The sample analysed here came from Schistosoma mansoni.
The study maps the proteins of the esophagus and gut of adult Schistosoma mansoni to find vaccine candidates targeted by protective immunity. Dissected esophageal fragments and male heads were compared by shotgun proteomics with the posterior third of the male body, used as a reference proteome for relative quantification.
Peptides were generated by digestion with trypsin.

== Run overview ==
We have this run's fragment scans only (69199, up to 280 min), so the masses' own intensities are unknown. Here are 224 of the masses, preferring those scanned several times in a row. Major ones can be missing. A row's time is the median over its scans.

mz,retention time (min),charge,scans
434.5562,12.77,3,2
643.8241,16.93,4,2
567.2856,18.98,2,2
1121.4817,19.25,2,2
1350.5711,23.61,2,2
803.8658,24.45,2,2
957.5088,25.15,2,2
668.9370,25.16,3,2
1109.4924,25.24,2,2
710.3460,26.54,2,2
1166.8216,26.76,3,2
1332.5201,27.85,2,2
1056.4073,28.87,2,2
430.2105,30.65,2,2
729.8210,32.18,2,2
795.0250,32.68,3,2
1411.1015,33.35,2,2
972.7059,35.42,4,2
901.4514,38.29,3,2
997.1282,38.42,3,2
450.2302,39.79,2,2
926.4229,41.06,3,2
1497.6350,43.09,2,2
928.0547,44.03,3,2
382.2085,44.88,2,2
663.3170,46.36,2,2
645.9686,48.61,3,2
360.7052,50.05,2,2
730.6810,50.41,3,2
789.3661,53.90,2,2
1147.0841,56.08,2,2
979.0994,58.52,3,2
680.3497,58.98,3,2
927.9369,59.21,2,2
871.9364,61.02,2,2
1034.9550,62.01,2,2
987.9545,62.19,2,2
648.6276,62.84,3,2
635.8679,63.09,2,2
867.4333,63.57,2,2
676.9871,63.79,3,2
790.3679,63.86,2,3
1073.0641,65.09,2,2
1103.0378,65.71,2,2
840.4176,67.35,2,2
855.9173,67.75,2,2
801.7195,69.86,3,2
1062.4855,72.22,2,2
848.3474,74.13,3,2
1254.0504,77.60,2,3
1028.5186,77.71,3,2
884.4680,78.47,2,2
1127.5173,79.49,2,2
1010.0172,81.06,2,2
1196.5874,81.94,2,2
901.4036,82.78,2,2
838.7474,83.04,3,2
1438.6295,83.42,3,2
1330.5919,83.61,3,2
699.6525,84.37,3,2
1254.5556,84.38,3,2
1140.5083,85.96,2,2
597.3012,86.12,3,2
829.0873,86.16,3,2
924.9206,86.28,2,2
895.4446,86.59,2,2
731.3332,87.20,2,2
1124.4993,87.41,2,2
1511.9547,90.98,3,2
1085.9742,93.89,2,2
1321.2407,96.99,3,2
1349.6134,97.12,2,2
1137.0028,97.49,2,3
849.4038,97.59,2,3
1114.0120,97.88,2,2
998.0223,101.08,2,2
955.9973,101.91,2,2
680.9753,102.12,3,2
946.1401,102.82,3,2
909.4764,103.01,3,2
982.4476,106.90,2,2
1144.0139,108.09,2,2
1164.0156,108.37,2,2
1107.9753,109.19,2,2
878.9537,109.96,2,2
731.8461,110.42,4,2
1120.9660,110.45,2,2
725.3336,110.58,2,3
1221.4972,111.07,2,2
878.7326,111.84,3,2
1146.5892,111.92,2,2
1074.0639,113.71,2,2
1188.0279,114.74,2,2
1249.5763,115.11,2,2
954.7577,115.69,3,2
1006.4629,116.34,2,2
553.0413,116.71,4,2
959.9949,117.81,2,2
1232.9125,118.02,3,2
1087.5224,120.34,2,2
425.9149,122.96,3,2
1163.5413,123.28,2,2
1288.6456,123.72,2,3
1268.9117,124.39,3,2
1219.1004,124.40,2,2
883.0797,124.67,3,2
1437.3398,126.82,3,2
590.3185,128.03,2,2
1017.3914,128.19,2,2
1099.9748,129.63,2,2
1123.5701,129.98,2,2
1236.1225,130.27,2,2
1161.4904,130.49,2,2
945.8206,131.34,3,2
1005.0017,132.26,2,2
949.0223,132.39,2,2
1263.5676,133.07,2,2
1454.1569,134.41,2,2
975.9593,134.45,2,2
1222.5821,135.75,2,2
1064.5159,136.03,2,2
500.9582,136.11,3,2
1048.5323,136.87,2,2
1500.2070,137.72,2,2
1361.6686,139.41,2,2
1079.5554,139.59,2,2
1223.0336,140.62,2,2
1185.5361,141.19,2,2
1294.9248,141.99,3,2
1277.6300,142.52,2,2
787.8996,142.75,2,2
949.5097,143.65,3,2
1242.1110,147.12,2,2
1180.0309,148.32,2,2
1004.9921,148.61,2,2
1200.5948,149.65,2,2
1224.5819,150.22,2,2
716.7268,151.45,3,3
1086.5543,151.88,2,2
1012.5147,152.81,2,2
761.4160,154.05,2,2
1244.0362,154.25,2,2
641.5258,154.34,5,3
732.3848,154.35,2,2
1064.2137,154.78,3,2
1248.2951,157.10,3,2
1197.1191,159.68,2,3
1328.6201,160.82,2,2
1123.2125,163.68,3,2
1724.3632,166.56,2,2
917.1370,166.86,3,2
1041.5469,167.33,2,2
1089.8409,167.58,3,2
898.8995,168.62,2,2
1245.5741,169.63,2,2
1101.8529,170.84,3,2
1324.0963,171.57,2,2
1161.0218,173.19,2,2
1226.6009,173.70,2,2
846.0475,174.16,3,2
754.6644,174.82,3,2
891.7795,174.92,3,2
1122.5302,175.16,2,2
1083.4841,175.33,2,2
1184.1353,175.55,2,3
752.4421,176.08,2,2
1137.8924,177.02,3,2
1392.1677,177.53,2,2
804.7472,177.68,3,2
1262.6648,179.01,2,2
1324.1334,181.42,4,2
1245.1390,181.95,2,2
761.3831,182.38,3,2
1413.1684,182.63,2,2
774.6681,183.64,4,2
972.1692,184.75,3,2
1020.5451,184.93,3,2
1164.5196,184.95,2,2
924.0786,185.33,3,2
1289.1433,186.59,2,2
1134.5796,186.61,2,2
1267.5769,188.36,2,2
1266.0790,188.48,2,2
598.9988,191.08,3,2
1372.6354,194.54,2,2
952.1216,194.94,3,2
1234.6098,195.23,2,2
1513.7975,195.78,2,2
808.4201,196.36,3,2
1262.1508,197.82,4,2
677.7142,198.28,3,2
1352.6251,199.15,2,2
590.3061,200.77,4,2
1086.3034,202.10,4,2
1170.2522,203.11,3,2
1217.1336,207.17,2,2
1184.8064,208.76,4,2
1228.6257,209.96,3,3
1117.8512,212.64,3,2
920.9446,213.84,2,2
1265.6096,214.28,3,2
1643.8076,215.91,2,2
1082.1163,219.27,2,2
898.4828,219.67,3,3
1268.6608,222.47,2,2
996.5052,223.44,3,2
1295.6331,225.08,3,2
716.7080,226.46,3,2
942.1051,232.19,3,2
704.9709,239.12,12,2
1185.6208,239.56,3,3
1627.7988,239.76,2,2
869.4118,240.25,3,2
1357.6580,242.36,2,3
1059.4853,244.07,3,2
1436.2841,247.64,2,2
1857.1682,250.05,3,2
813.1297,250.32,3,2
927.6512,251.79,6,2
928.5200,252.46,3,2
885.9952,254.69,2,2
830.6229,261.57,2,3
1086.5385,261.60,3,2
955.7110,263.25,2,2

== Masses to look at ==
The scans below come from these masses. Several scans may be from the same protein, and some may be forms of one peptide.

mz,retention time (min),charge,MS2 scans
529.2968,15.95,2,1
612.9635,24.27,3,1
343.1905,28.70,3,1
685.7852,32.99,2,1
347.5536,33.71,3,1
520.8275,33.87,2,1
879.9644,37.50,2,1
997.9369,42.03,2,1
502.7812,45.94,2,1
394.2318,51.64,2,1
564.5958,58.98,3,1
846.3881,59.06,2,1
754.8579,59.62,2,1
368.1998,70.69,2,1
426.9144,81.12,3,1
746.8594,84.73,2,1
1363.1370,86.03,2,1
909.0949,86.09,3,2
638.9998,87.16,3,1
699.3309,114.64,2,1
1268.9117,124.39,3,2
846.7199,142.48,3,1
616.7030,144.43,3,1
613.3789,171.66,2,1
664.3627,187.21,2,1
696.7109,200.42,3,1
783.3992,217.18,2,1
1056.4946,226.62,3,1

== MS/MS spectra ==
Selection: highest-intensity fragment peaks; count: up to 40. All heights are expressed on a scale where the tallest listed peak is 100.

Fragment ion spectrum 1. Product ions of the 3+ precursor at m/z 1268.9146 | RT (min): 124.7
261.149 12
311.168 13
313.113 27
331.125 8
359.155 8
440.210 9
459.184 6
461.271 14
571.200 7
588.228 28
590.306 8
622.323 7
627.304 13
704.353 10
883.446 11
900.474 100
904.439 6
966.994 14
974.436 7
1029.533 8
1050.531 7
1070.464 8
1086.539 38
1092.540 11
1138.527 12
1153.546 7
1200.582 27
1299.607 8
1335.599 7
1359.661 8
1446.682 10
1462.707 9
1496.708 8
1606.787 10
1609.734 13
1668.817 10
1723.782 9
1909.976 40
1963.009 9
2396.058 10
Peak identities:
900.474 → y8
1086.539 → y10
588.228 → b5
1200.582 → y11
313.113 → b3-18
461.271 → y4
311.168 → int PVN
883.446 → y8-17
1606.787 → y15
704.353 → y6
440.210 → int EPVN
1723.782 → b16
1462.707 → y13
331.125 → b3
359.155 → int TQE
590.306 → y5
1029.533 → y9
571.200 → b5-17
459.184 → b4
Best candidate: NDTQEPLSEAEVSHVSSC[Carbamidomethyl]INGSYVNGEPVNESINK selected as M+1 55% or NDTQEPLSEAEVSHVSSC[Carbamidomethyl]IN[Deamidated]GSYVNGEPVNESINK 35%
From: Ovule protein (G4V6T7)

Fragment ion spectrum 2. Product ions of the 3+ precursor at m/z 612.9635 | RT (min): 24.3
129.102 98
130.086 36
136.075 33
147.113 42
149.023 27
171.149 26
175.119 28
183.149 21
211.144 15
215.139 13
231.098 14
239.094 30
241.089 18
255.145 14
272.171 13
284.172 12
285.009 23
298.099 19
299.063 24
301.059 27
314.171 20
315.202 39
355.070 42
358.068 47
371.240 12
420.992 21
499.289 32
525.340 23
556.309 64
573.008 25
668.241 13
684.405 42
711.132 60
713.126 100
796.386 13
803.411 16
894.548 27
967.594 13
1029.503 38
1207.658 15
Peak identities:
129.102 → y1-18
556.309 → y6
147.113 → y1
684.405 → y7
130.086 → y1-17
499.289 → y5
894.548 → y9
Best candidate: C[Carbamidomethyl]PHC[Carbamidomethyl]SEATPIKGPPTGK 90%
From: Phosphatidylinositol-4,5-bisphosphate 4-phosphatase (A0A3Q0KD87)

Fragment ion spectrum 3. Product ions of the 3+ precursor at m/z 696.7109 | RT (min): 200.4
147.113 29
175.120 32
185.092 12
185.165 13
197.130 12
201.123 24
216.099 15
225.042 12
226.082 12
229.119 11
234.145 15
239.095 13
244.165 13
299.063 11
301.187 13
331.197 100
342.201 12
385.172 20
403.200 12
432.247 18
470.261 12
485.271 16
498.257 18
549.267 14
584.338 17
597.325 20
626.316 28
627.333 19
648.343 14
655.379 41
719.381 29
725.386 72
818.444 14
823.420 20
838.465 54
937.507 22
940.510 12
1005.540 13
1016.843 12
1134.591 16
Peak identities:
331.197 → y3
725.386 → b7
838.465 → b8
147.113 → y1
626.316 → int PSEAIQ
201.123 → int LD-28
937.507 → y17-18^2
385.172 → int PSEA
823.420 → y7
597.325 → b6
432.247 → y4
498.257 → int PSEAI
234.145 → y2
216.099 → int SQ
197.130 → b2
342.201 → int LLD
470.261 → int QLLD
185.092 → int PS
229.119 → int LD
Best candidate: VPSEAIQLVSQLLDYTPSK 99%
From: Putative glycogen synthase kinase 3-related (Gsk3) (G4V7H6)

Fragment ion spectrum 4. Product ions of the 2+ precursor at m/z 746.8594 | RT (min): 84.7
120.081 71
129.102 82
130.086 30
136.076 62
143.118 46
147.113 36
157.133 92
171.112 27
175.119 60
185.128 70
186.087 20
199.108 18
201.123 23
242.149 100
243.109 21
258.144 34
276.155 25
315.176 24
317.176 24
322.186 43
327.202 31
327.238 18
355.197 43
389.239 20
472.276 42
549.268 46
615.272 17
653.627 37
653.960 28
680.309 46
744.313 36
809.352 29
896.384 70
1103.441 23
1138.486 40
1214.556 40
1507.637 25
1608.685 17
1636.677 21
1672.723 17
Peak identities:
242.149 → b3
157.133 → a2
129.102 → y1-18
185.128 → b2
896.384 → y7
680.309 → y5
143.118 → int LG-28
549.268 → y4
1138.486 → y9
147.113 → y1
258.144 → y2-18
130.086 → y1-17
809.352 → y6
171.112 → int LG
276.155 → y2
243.109 → int NQ
389.239 → y3
Best candidate: ALGLNQSEMC[Carbamidomethyl]IEK 99%
From: Tegument-associated antigen (B8YCP4)

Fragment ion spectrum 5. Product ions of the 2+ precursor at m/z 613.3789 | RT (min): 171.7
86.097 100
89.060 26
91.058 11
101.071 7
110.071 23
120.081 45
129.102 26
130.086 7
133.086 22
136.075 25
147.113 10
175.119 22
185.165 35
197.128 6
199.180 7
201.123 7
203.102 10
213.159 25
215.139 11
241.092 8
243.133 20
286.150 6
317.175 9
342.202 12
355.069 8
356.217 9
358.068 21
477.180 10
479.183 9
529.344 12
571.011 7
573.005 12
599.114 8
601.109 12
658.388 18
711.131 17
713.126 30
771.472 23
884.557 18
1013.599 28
Peak identities:
86.097 → immonium L/I
185.165 → a2
1013.599 → y8
213.159 → b2
771.472 → y6
175.119 → y1
243.133 → int LE
884.557 → y7
658.388 → y5
529.344 → y4
342.202 → b3
215.139 → int LE-28
356.217 → int LEL
101.071 → immonium Q
286.150 → y2-17
Best candidate: VLELLEILQR 99%
From: Lin-7-like proteins (C4QC83)

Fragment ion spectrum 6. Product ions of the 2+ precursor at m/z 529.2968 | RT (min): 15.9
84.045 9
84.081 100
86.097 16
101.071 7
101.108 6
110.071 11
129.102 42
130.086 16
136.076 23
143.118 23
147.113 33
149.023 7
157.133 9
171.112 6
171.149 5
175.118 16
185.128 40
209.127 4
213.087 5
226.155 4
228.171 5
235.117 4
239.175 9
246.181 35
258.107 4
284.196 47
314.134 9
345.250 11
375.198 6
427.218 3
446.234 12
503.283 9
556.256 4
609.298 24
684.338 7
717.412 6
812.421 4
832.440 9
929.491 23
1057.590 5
Peak identities:
84.081 → immonium K-17
129.102 → y1-18
246.181 → y2
147.113 → y1
929.491 → y8
130.086 → y1-17
86.097 → immonium L/I
84.045 → immonium E-18
832.440 → y7
314.134 → int PDT
503.283 → y4
101.071 → immonium Q
101.108 → a1
717.412 → y6
1057.590 → precursor
228.171 → y2-18
556.256 → int PDTIE
226.155 → b2
209.127 → b2-17
812.421 → b7
427.218 → int PDTI
Best candidate: KPDTIEQVK 99%
From: Ovule protein (G4V6T7)

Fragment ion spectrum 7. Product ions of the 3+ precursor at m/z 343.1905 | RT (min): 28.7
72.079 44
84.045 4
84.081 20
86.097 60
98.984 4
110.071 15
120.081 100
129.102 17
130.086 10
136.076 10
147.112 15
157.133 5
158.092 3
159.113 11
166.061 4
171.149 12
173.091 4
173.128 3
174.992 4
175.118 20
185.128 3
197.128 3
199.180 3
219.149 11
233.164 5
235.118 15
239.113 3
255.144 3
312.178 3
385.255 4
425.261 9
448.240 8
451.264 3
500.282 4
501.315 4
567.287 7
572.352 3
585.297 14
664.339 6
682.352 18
Peak identities:
120.081 → immonium F
72.079 → immonium V
84.081 → immonium K-17
682.352 → y6
129.102 → y1-18
235.118 → int PH
147.112 → y1
110.071 → immonium H
585.297 → y5
219.149 → a2
130.086 → y1-17
425.261 → b4-18
448.240 → y4
567.287 → y5-18
664.339 → y6-18
84.045 → immonium E-18
173.091 → int TA
239.113 → int HT
197.128 → int VP
Best candidate: FVVPHTAEK 99%
From: Ovule protein (G4V6T7)

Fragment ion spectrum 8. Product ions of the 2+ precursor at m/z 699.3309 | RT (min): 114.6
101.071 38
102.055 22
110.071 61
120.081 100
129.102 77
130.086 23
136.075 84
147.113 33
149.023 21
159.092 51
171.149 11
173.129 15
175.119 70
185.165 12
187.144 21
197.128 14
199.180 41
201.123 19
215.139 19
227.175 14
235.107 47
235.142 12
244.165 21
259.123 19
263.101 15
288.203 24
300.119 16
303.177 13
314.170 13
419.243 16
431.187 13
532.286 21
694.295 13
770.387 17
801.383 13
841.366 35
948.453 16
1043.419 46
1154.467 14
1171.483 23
Peak identities:
120.081 → immonium F
175.119 → y1
1043.419 → y8
199.180 → a2
101.071 → immonium Q
841.366 → y6
288.203 → y2
1171.483 → y9
419.243 → y3
227.175 → b2
1154.467 → y9-17
694.295 → y5
Best candidate: ILQSDFC[Carbamidomethyl]DMIR 99%
From: Lin-7-like proteins (C4QC83)

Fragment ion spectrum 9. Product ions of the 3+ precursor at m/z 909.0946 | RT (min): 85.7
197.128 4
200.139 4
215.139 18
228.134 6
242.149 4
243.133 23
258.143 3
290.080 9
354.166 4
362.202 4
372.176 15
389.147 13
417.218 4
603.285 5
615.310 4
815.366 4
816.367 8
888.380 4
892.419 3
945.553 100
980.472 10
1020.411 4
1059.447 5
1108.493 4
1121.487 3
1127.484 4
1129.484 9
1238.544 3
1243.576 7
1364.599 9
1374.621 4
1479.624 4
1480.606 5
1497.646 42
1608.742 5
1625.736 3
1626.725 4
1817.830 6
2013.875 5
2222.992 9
Peak identities:
1497.646 → y12
243.133 → b2
215.139 → a2
372.176 → b3
389.147 → int VC[Carbamidomethyl]E
2222.992 → y18-18
1480.606 → y12-17
2013.875 → y16
1608.742 → y13-17
1626.725 → y13 isotope
1108.493 → y9
615.310 → y5
1479.624 → y12-18
354.166 → b3-18
1625.736 → y13
892.419 → y7
Best candidate: LEEIQVC[Carbamidomethyl]EVKPYEESYNHTETK 90%
From: Ovule protein (G4V6T7)

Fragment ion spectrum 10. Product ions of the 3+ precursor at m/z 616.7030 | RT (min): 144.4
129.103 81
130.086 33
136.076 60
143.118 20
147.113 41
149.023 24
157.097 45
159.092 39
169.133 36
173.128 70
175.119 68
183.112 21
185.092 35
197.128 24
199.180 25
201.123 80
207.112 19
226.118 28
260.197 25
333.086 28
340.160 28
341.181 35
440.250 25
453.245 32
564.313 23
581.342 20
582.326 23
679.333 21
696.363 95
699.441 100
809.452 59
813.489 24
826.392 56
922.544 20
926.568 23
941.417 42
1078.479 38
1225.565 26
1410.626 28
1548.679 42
Peak identities:
699.441 → y7
696.363 → b6
129.103 → y1-18
201.123 → a2
809.452 → b7
147.113 → y1
341.181 → int PATA
130.086 → y1-17
453.245 → int PQNL
340.160 → int PQN
440.250 → int PATAV
260.197 → y2
813.489 → y8
582.326 → b5
564.313 → b5-18
926.568 → y9
922.544 → b8
Best candidate: DIKPQNLLLNPATAVLK 99%
From: Putative glycogen synthase kinase 3-related (Gsk3) (G4V7H6)

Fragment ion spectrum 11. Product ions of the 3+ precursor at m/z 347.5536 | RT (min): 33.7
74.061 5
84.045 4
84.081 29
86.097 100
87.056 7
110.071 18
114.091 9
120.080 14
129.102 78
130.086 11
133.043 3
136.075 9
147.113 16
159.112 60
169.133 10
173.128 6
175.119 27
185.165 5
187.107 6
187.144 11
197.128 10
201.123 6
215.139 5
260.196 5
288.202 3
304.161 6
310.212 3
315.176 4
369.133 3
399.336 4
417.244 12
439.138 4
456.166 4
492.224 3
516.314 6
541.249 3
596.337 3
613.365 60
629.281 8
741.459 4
Peak identities:
86.097 → immonium L/I
613.365 → y5
159.112 → a2
84.081 → immonium K-17
175.119 → y1
417.244 → y3
197.128 → int PV
169.133 → int PV-28
516.314 → y4
187.107 → b2
304.161 → y2
741.459 → y6
84.045 → immonium E-18
596.337 → y5-17
310.212 → int PVI
Best candidate: SVIKPVIER 99%
From: Phosphatidylinositol-4,5-bisphosphate 4-phosphatase (A0A3Q0KD87)

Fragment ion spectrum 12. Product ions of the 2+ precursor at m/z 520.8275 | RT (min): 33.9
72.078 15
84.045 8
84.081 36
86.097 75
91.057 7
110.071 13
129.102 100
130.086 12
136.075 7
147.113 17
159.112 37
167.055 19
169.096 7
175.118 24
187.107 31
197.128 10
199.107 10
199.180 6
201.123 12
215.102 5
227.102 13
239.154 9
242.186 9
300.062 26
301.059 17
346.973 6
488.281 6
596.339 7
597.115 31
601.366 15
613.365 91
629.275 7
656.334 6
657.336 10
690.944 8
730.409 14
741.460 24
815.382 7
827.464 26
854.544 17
Same neutral mass as scan 11, at another charge and at about the same time. The peaks in common include that scan's b2, y1, y5 and y6.
Peak identities:
613.365 → y5
86.097 → immonium L/I
159.112 → a2
84.081 → immonium K-17
187.107 → b2
175.118 → y1
741.460 → y6
854.544 → y7
84.045 → immonium E-18
169.096 → b2-18
596.339 → y5-17
Best candidate: SVIKPVIER 99%
From: Phosphatidylinositol-4,5-bisphosphate 4-phosphatase (A0A3Q0KD87)

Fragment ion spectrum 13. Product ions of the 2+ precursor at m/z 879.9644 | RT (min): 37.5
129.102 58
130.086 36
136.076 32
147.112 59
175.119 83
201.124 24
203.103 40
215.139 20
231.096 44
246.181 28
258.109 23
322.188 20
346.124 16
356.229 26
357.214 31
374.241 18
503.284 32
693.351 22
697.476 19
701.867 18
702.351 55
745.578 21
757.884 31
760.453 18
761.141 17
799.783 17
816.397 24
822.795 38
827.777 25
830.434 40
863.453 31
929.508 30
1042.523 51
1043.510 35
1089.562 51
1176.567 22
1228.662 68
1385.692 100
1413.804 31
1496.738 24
Relative to scan 6, the neutral mass is about 701.34 Da heavier. Shared peaks include scan 6's y1, y2, y4 and y8.
Peak identities:
1385.692 → b12
147.112 → y1
129.102 → y1-18
702.351 → b6
1042.523 → b9
231.096 → b2
203.103 → a2
830.434 → b7
130.086 → y1-17
503.284 → y4
357.214 → y3-17
1413.804 → y12
929.508 → y8
246.181 → y2
356.229 → y3-18
201.124 → int SL
1496.738 → b13-17
258.109 → int EQ
693.351 → b12^2
215.139 → int TI
374.241 → y3
346.124 → b3
Best candidate: TEDSLRKPDTIEQVK 99%
From: Ovule protein (G4V6T7)

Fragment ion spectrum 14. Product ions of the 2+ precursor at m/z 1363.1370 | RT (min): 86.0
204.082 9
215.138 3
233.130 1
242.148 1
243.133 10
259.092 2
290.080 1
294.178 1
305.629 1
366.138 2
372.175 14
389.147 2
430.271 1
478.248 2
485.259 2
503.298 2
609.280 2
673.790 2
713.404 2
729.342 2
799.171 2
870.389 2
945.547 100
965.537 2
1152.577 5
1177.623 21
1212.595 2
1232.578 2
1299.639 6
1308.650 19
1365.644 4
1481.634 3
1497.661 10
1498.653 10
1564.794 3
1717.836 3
Same neutral mass as scan 9, at another charge and at about the same time. Recurring here: that scan's b2, b3 and y12.
Peak identities:
1308.650 → b11-17
372.175 → b3
243.133 → b2
1498.653 → y12 isotope
1497.661 → y12
215.138 → a2
389.147 → int VC[Carbamidomethyl]E
729.342 → y6
478.248 → y4
485.259 → b4
Best candidate: LEEIQVC[Carbamidomethyl]EVKPYEESYNHTETK 90%
From: Ovule protein (G4V6T7)

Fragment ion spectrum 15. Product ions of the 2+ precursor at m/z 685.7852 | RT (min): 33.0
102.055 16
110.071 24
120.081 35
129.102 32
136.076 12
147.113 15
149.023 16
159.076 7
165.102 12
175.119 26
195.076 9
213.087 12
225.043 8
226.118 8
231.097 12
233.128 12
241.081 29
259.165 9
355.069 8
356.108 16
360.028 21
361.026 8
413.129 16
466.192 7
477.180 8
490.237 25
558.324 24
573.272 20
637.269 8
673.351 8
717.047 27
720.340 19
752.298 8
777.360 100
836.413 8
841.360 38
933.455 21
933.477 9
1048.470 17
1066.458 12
Peak identities:
777.360 → y8-64
841.360 → y8
120.081 → immonium F
241.081 → b2-18
175.119 → y1
490.237 → y5
933.455 → y10-64
573.272 → y6-64
720.340 → y7-64
413.129 → b4-18
102.055 → a1
356.108 → b3-18
231.097 → a2
637.269 → y6
Best candidate: EEDGVGFM[Oxidation]GGSNR 90%
From: Phosphatidylinositol-4,5-bisphosphate 4-phosphatase (A0A3Q0KD87)

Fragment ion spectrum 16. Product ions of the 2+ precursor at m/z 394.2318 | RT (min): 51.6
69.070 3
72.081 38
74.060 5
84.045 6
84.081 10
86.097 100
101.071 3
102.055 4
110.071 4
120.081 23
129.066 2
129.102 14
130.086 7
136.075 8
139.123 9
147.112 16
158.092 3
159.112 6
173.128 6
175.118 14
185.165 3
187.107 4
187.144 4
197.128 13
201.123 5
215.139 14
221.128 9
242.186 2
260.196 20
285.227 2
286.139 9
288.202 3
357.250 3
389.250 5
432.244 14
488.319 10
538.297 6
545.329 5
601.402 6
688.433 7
Peak identities:
86.097 → immonium L/I
260.196 → y2
147.112 → y1
215.139 → a2
432.244 → y4
129.102 → y1-18
84.081 → immonium K-17
286.139 → int IGD
130.086 → y1-17
84.045 → immonium E-18
545.329 → y5
102.055 → a1
242.186 → y2-18
Best candidate: ELIGDLK 95%
From: Tegument-associated antigen (B8YCP4)
Likely co-fragmented peptide: VSIVTIR, charge 2, m/z 394.26; its peaks: y1 175.118, b2 187.107, y2 288.202, y3 389.250, y4 488.319, y5 601.402, y6 688.433

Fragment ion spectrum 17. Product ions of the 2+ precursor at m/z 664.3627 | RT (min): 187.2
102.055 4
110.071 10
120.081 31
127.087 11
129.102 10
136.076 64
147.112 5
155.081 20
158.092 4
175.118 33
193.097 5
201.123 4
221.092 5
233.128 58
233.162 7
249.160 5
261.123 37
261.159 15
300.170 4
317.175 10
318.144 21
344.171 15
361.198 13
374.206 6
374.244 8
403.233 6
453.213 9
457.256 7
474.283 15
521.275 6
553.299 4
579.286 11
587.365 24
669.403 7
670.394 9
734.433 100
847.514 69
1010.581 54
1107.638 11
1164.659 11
Peak identities:
734.433 → y5
847.514 → y6
136.076 → immonium Y
233.128 → int PY-28
1010.581 → y7
261.123 → int PY
175.118 → y1
120.081 → immonium F
587.365 → y4
318.144 → b3
155.081 → int GP
261.159 → int IF
474.283 → y3
344.171 → y2-17
361.198 → y2
1164.659 → y9
127.087 → int GP-28
1107.638 → y8
374.244 → int IFL
233.162 → int IF-28
457.256 → y3-17
521.275 → int PYIF
374.206 → int PYI
193.097 → a2
221.092 → b2
158.092 → y1-17
300.170 → int LW
Best candidate: YGPYIFLLWR 99%
From: Tegument-associated antigen (B8YCP4)

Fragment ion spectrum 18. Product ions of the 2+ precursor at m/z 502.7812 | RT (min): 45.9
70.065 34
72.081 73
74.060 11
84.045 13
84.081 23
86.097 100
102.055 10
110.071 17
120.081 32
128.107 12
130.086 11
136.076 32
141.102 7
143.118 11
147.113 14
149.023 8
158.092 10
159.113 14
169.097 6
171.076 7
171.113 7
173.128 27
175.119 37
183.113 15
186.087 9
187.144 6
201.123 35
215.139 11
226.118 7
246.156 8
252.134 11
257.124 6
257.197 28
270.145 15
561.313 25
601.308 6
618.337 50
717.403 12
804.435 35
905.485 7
Peak identities:
72.081 → immonium V
618.337 → y6
175.119 → y1
804.435 → y8
201.123 → b2
70.065 → immonium P
120.081 → immonium F
173.128 → a2
561.313 → y5
183.113 → b2-18
270.145 → b3-18
717.403 → y7
74.060 → immonium T
158.092 → y1-17
246.156 → y2
905.485 → y9
141.102 → int PA-28
226.118 → int GPA
601.308 → y6-17
169.097 → int PA
Best candidate: VTSVGPAFAR 99%
From: Phosphatidylinositol-4,5-bisphosphate 4-phosphatase (A0A3Q0KD87)

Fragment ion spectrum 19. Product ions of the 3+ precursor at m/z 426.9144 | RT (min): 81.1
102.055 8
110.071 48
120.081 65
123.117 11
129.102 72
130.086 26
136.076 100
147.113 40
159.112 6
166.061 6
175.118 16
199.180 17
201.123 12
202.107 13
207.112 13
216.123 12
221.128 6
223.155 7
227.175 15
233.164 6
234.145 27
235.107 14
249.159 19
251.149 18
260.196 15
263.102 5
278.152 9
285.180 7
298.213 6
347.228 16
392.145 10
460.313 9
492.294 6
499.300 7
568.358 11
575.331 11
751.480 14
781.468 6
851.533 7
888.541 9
Peak identities:
129.102 → y1-18
120.081 → immonium F
147.113 → y1
234.145 → y2
130.086 → y1-17
347.228 → y3
392.145 → int DFE
460.313 → y4
102.055 → immonium E
159.112 → a2
Best candidate: VSKDFEIILSK 90%
From: Tegument-associated antigen (B8YCP4)

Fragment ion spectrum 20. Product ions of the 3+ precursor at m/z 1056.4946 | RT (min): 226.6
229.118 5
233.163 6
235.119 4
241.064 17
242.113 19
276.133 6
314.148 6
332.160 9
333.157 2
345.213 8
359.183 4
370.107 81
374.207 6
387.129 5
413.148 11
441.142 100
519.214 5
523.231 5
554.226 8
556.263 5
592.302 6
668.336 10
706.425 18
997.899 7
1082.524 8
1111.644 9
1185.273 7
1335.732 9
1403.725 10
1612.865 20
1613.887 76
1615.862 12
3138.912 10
Peak identities: -
Best candidate: unknown

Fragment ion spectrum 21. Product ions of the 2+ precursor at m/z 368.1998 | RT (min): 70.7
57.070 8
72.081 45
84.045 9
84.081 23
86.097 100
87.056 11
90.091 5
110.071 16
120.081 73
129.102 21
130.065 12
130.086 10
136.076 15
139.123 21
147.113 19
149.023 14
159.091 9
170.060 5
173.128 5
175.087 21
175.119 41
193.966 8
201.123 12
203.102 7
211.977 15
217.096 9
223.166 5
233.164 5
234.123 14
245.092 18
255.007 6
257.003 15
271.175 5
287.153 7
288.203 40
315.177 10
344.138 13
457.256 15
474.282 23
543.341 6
Peak identities: -
Best candidate: not identified

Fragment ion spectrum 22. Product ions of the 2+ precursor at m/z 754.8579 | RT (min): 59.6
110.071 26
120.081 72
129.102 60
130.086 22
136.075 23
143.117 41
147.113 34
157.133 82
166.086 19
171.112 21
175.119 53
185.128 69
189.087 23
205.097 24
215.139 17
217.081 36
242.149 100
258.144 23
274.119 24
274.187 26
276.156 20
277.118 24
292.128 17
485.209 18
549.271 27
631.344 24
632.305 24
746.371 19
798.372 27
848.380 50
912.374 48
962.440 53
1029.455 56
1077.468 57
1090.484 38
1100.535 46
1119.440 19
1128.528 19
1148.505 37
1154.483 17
Relative to scan 4, the neutral mass is about 16.00 Da heavier. The peaks in common include that scan's b2, b3, y1, y2 and y4. Shifted by that mass: scan 4's y7 to 912.374, y9 to 1154.483.
Peak identities:
242.149 → b3
157.133 → a2
185.128 → b2
129.102 → y1-18
848.380 → y7-64
912.374 → y7
1090.484 → y9-64
147.113 → y1
549.271 → y4
632.305 → y5-64
258.144 → y2-18
130.086 → y1-17
276.156 → y2
1154.483 → y9
Best candidate: ALGLNQSEM[Oxidation]C[Carbamidomethyl]IEK 99%
From: Tegument-associated antigen (B8YCP4)

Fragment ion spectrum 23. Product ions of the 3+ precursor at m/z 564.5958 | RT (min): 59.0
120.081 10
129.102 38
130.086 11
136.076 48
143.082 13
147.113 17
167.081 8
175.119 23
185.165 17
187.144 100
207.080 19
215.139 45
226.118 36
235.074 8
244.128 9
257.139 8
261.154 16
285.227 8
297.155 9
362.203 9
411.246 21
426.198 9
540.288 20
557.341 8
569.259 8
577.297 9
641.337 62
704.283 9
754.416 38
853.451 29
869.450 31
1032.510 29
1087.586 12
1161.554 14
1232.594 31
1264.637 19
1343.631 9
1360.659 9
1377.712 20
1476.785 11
Peak identities:
187.144 → int IT-28
641.337 → y5
136.076 → immonium Y
215.139 → int IT
754.416 → y6
226.118 → int PQ
869.450 → y7
1232.594 → y10
1032.510 → y8
175.119 → y1
411.246 → y3
540.288 → y4
207.080 → a2
1161.554 → y9
1343.631 → y11-17
297.155 → int PQA
704.283 → int PQAEYD
426.198 → int PQAE
1360.659 → y11
235.074 → b2
Best candidate: M[Oxidation]SPQAEYDITEHVR 99%
From: Tegument-associated antigen (B8YCP4)

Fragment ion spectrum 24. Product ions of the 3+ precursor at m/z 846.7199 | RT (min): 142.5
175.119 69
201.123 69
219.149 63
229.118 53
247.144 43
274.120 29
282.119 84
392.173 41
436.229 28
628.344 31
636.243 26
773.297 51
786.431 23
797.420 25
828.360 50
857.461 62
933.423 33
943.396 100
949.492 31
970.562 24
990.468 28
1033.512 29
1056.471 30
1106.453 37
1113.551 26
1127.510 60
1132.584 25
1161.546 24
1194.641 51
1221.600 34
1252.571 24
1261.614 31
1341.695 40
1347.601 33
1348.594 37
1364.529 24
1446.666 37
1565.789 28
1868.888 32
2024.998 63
Peak identities:
943.396 → y8
282.119 → b3
175.119 → y1
773.297 → y6
392.173 → y3
1106.453 → y9
990.468 → b9
636.243 → y5
1364.529 → y11
Best candidate: SGHIFFVSDLAEEYGIHEDC[Carbamidomethyl]GR 40%

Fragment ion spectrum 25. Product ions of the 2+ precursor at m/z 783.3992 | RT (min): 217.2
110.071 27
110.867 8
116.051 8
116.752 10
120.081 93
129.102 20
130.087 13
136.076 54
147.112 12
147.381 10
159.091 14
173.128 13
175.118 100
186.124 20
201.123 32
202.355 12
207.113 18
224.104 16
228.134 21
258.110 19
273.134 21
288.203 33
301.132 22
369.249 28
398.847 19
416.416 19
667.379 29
Peak identities: -
Best candidate: not identified

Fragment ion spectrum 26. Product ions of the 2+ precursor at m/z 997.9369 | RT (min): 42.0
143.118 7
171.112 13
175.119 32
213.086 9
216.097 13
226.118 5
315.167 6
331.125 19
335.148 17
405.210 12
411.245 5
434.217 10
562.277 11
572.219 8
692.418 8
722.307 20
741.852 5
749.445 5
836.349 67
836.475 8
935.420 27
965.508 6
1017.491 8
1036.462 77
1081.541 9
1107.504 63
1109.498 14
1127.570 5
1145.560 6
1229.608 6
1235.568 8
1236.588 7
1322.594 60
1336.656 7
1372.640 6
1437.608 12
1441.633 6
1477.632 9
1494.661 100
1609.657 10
Peak identities:
1494.661 → y13
1036.462 → y8
836.349 → y6
1107.504 → y9
1322.594 → y11
175.119 → y1
935.420 → y7
722.307 → y5
331.125 → int TND
335.148 → y2
171.112 → b2
216.097 → int TN
1437.608 → y12
562.277 → y4
1609.657 → y14
434.217 → y3
1477.632 → y13-17
1235.568 → y10
143.118 → a2
315.167 → int VTN
Best candidate: AVTNDGDSQATVNC[Carbamidomethyl]QVC[Carbamidomethyl]R 99%
From: Phosphatidylinositol-4,5-bisphosphate 4-phosphatase (A0A3Q0KD87)

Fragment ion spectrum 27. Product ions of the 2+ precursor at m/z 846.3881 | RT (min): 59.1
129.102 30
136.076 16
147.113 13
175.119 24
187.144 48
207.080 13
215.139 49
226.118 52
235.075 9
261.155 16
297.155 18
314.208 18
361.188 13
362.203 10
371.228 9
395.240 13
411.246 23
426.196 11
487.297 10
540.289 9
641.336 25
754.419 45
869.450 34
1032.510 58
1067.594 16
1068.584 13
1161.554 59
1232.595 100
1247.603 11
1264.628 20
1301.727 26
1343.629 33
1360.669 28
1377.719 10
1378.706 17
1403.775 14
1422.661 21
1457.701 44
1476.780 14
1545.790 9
The same neutral mass as scan 23, in a different charge state and at about the same time. Shared peaks include that scan's y3, y4, y5, y6, y7, y8, y9 and y10.
Peak identities:
1232.595 → y10
1161.554 → y9
1032.510 → y8
226.118 → int PQ
754.419 → y6
1457.701 → y12
869.450 → y7
1343.629 → y11-17
641.336 → y5
175.119 → y1
411.246 → y3
297.155 → int PQA
136.076 → immonium Y
207.080 → a2
426.196 → int PQAE
235.075 → b2
540.289 → y4
Best candidate: M[Oxidation]SPQAEYDITEHVR 99%
From: Tegument-associated antigen (B8YCP4)
Likely co-fragmented peptide: TLVINSRPGEVYTNK, charge 2, m/z 845.96; its peaks: y1 147.113, b2 215.139, y2 261.155, b3 314.208, y3 362.203, y11 1264.628, y12 1377.719, y13 1476.780

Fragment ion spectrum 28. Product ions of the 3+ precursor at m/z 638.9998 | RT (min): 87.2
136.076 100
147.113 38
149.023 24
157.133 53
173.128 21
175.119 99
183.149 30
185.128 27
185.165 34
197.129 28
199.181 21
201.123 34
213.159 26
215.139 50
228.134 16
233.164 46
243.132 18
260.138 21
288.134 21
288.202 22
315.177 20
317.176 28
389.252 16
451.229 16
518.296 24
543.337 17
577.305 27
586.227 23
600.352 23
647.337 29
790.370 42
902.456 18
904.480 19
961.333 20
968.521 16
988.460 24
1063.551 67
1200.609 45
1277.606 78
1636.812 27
Peak identities:
175.119 → y1
1063.551 → y10
233.164 → a2
1200.609 → y11
1636.812 → y16-18
288.202 → y2
Best candidate: FLQGPATHGTFGTPQSLR 90%
From: Phosphatidylinositol-4,5-bisphosphate 4-phosphatase (A0A3Q0KD87)

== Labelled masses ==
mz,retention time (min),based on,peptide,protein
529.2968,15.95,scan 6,KPDTIEQVK,Ovule protein (G4V6T7)
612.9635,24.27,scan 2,C[Carbamidomethyl]PHC[Carbamidomethyl]SEATPIKGPPTGK,"Phosphatidylinositol-4,5-bisphosphate 4-phosphatase (A0A3Q0KD87)"
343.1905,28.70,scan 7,FVVPHTAEK,Ovule protein (G4V6T7)
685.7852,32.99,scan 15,EEDGVGFM[Oxidation]GGSNR,"Phosphatidylinositol-4,5-bisphosphate 4-phosphatase (A0A3Q0KD87)"
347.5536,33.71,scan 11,SVIKPVIER,"Phosphatidylinositol-4,5-bisphosphate 4-phosphatase (A0A3Q0KD87)"
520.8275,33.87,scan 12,SVIKPVIER,"Phosphatidylinositol-4,5-bisphosphate 4-phosphatase (A0A3Q0KD87)"
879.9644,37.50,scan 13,TEDSLRKPDTIEQVK,Ovule protein (G4V6T7)
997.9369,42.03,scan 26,AVTNDGDSQATVNC[Carbamidomethyl]QVC[Carbamidomethyl]R,"Phosphatidylinositol-4,5-bisphosphate 4-phosphatase (A0A3Q0KD87)"
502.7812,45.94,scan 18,VTSVGPAFAR,"Phosphatidylinositol-4,5-bisphosphate 4-phosphatase (A0A3Q0KD87)"
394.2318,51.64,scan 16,ELIGDLK,Tegument-associated antigen (B8YCP4)
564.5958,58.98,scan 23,M[Oxidation]SPQAEYDITEHVR,Tegument-associated antigen (B8YCP4)
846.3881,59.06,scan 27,M[Oxidation]SPQAEYDITEHVR,Tegument-associated antigen (B8YCP4)
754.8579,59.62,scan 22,ALGLNQSEM[Oxidation]C[Carbamidomethyl]IEK,Tegument-associated antigen (B8YCP4)
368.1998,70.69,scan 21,unassigned,-
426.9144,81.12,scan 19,VSKDFEIILSK,Tegument-associated antigen (B8YCP4)
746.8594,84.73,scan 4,ALGLNQSEMC[Carbamidomethyl]IEK,Tegument-associated antigen (B8YCP4)
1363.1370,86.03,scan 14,LEEIQVC[Carbamidomethyl]EVKPYEESYNHTETK,Ovule protein (G4V6T7)
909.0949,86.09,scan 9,LEEIQVC[Carbamidomethyl]EVKPYEESYNHTETK,Ovule protein (G4V6T7)
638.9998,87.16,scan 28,FLQGPATHGTFGTPQSLR,"Phosphatidylinositol-4,5-bisphosphate 4-phosphatase (A0A3Q0KD87)"
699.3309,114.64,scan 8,ILQSDFC[Carbamidomethyl]DMIR,Lin-7-like proteins (C4QC83)
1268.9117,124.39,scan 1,NDTQEPLSEAEVSHVSSC[Carbamidomethyl]INGSYVNGEPVNESINK selected as M+1 (uncertain),Ovule protein (G4V6T7)
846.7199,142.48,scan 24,SGHIFFVSDLAEEYGIHEDC[Carbamidomethyl]GR (only a guess),-
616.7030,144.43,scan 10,DIKPQNLLLNPATAVLK,Putative glycogen synthase kinase 3-related (Gsk3) (G4V7H6)
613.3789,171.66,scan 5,VLELLEILQR,Lin-7-like proteins (C4QC83)
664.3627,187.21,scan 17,YGPYIFLLWR,Tegument-associated antigen (B8YCP4)
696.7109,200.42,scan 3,VPSEAIQLVSQLLDYTPSK,Putative glycogen synthase kinase 3-related (Gsk3) (G4V7H6)
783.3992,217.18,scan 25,unassigned,-
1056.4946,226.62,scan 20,unassigned,-

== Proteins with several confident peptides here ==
- Scans 1, 6, 7, 9, 13 and 14: 5 peptides of Ovule protein (G4V6T7). These scans cover residues 8-31 and 170-226 of its 291 residues.
- Scans 2, 11, 12, 15, 18, 26 and 28: 6 peptides of Phosphatidylinositol-4,5-bisphosphate 4-phosphatase (A0A3Q0KD87). These scans cover residues 17-43, 59-75, 110-140 and 192-201 of its 271 residues.
- Scans 3 and 10: 2 peptides of Putative glycogen synthase kinase 3-related (Gsk3) (G4V7H6). These scans cover residues 152-168 and 280-298 of its 463 residues.
- Scans 4, 16, 17, 19, 22, 23 and 27: 5 peptides of Tegument-associated antigen (B8YCP4). These scans cover residues 62-74, 88-119 and 170-179 of its 183 residues.
- Scans 5 and 8: 2 peptides of Lin-7-like proteins (C4QC83). These scans cover residues 14-23 and 38-48 of its 193 residues.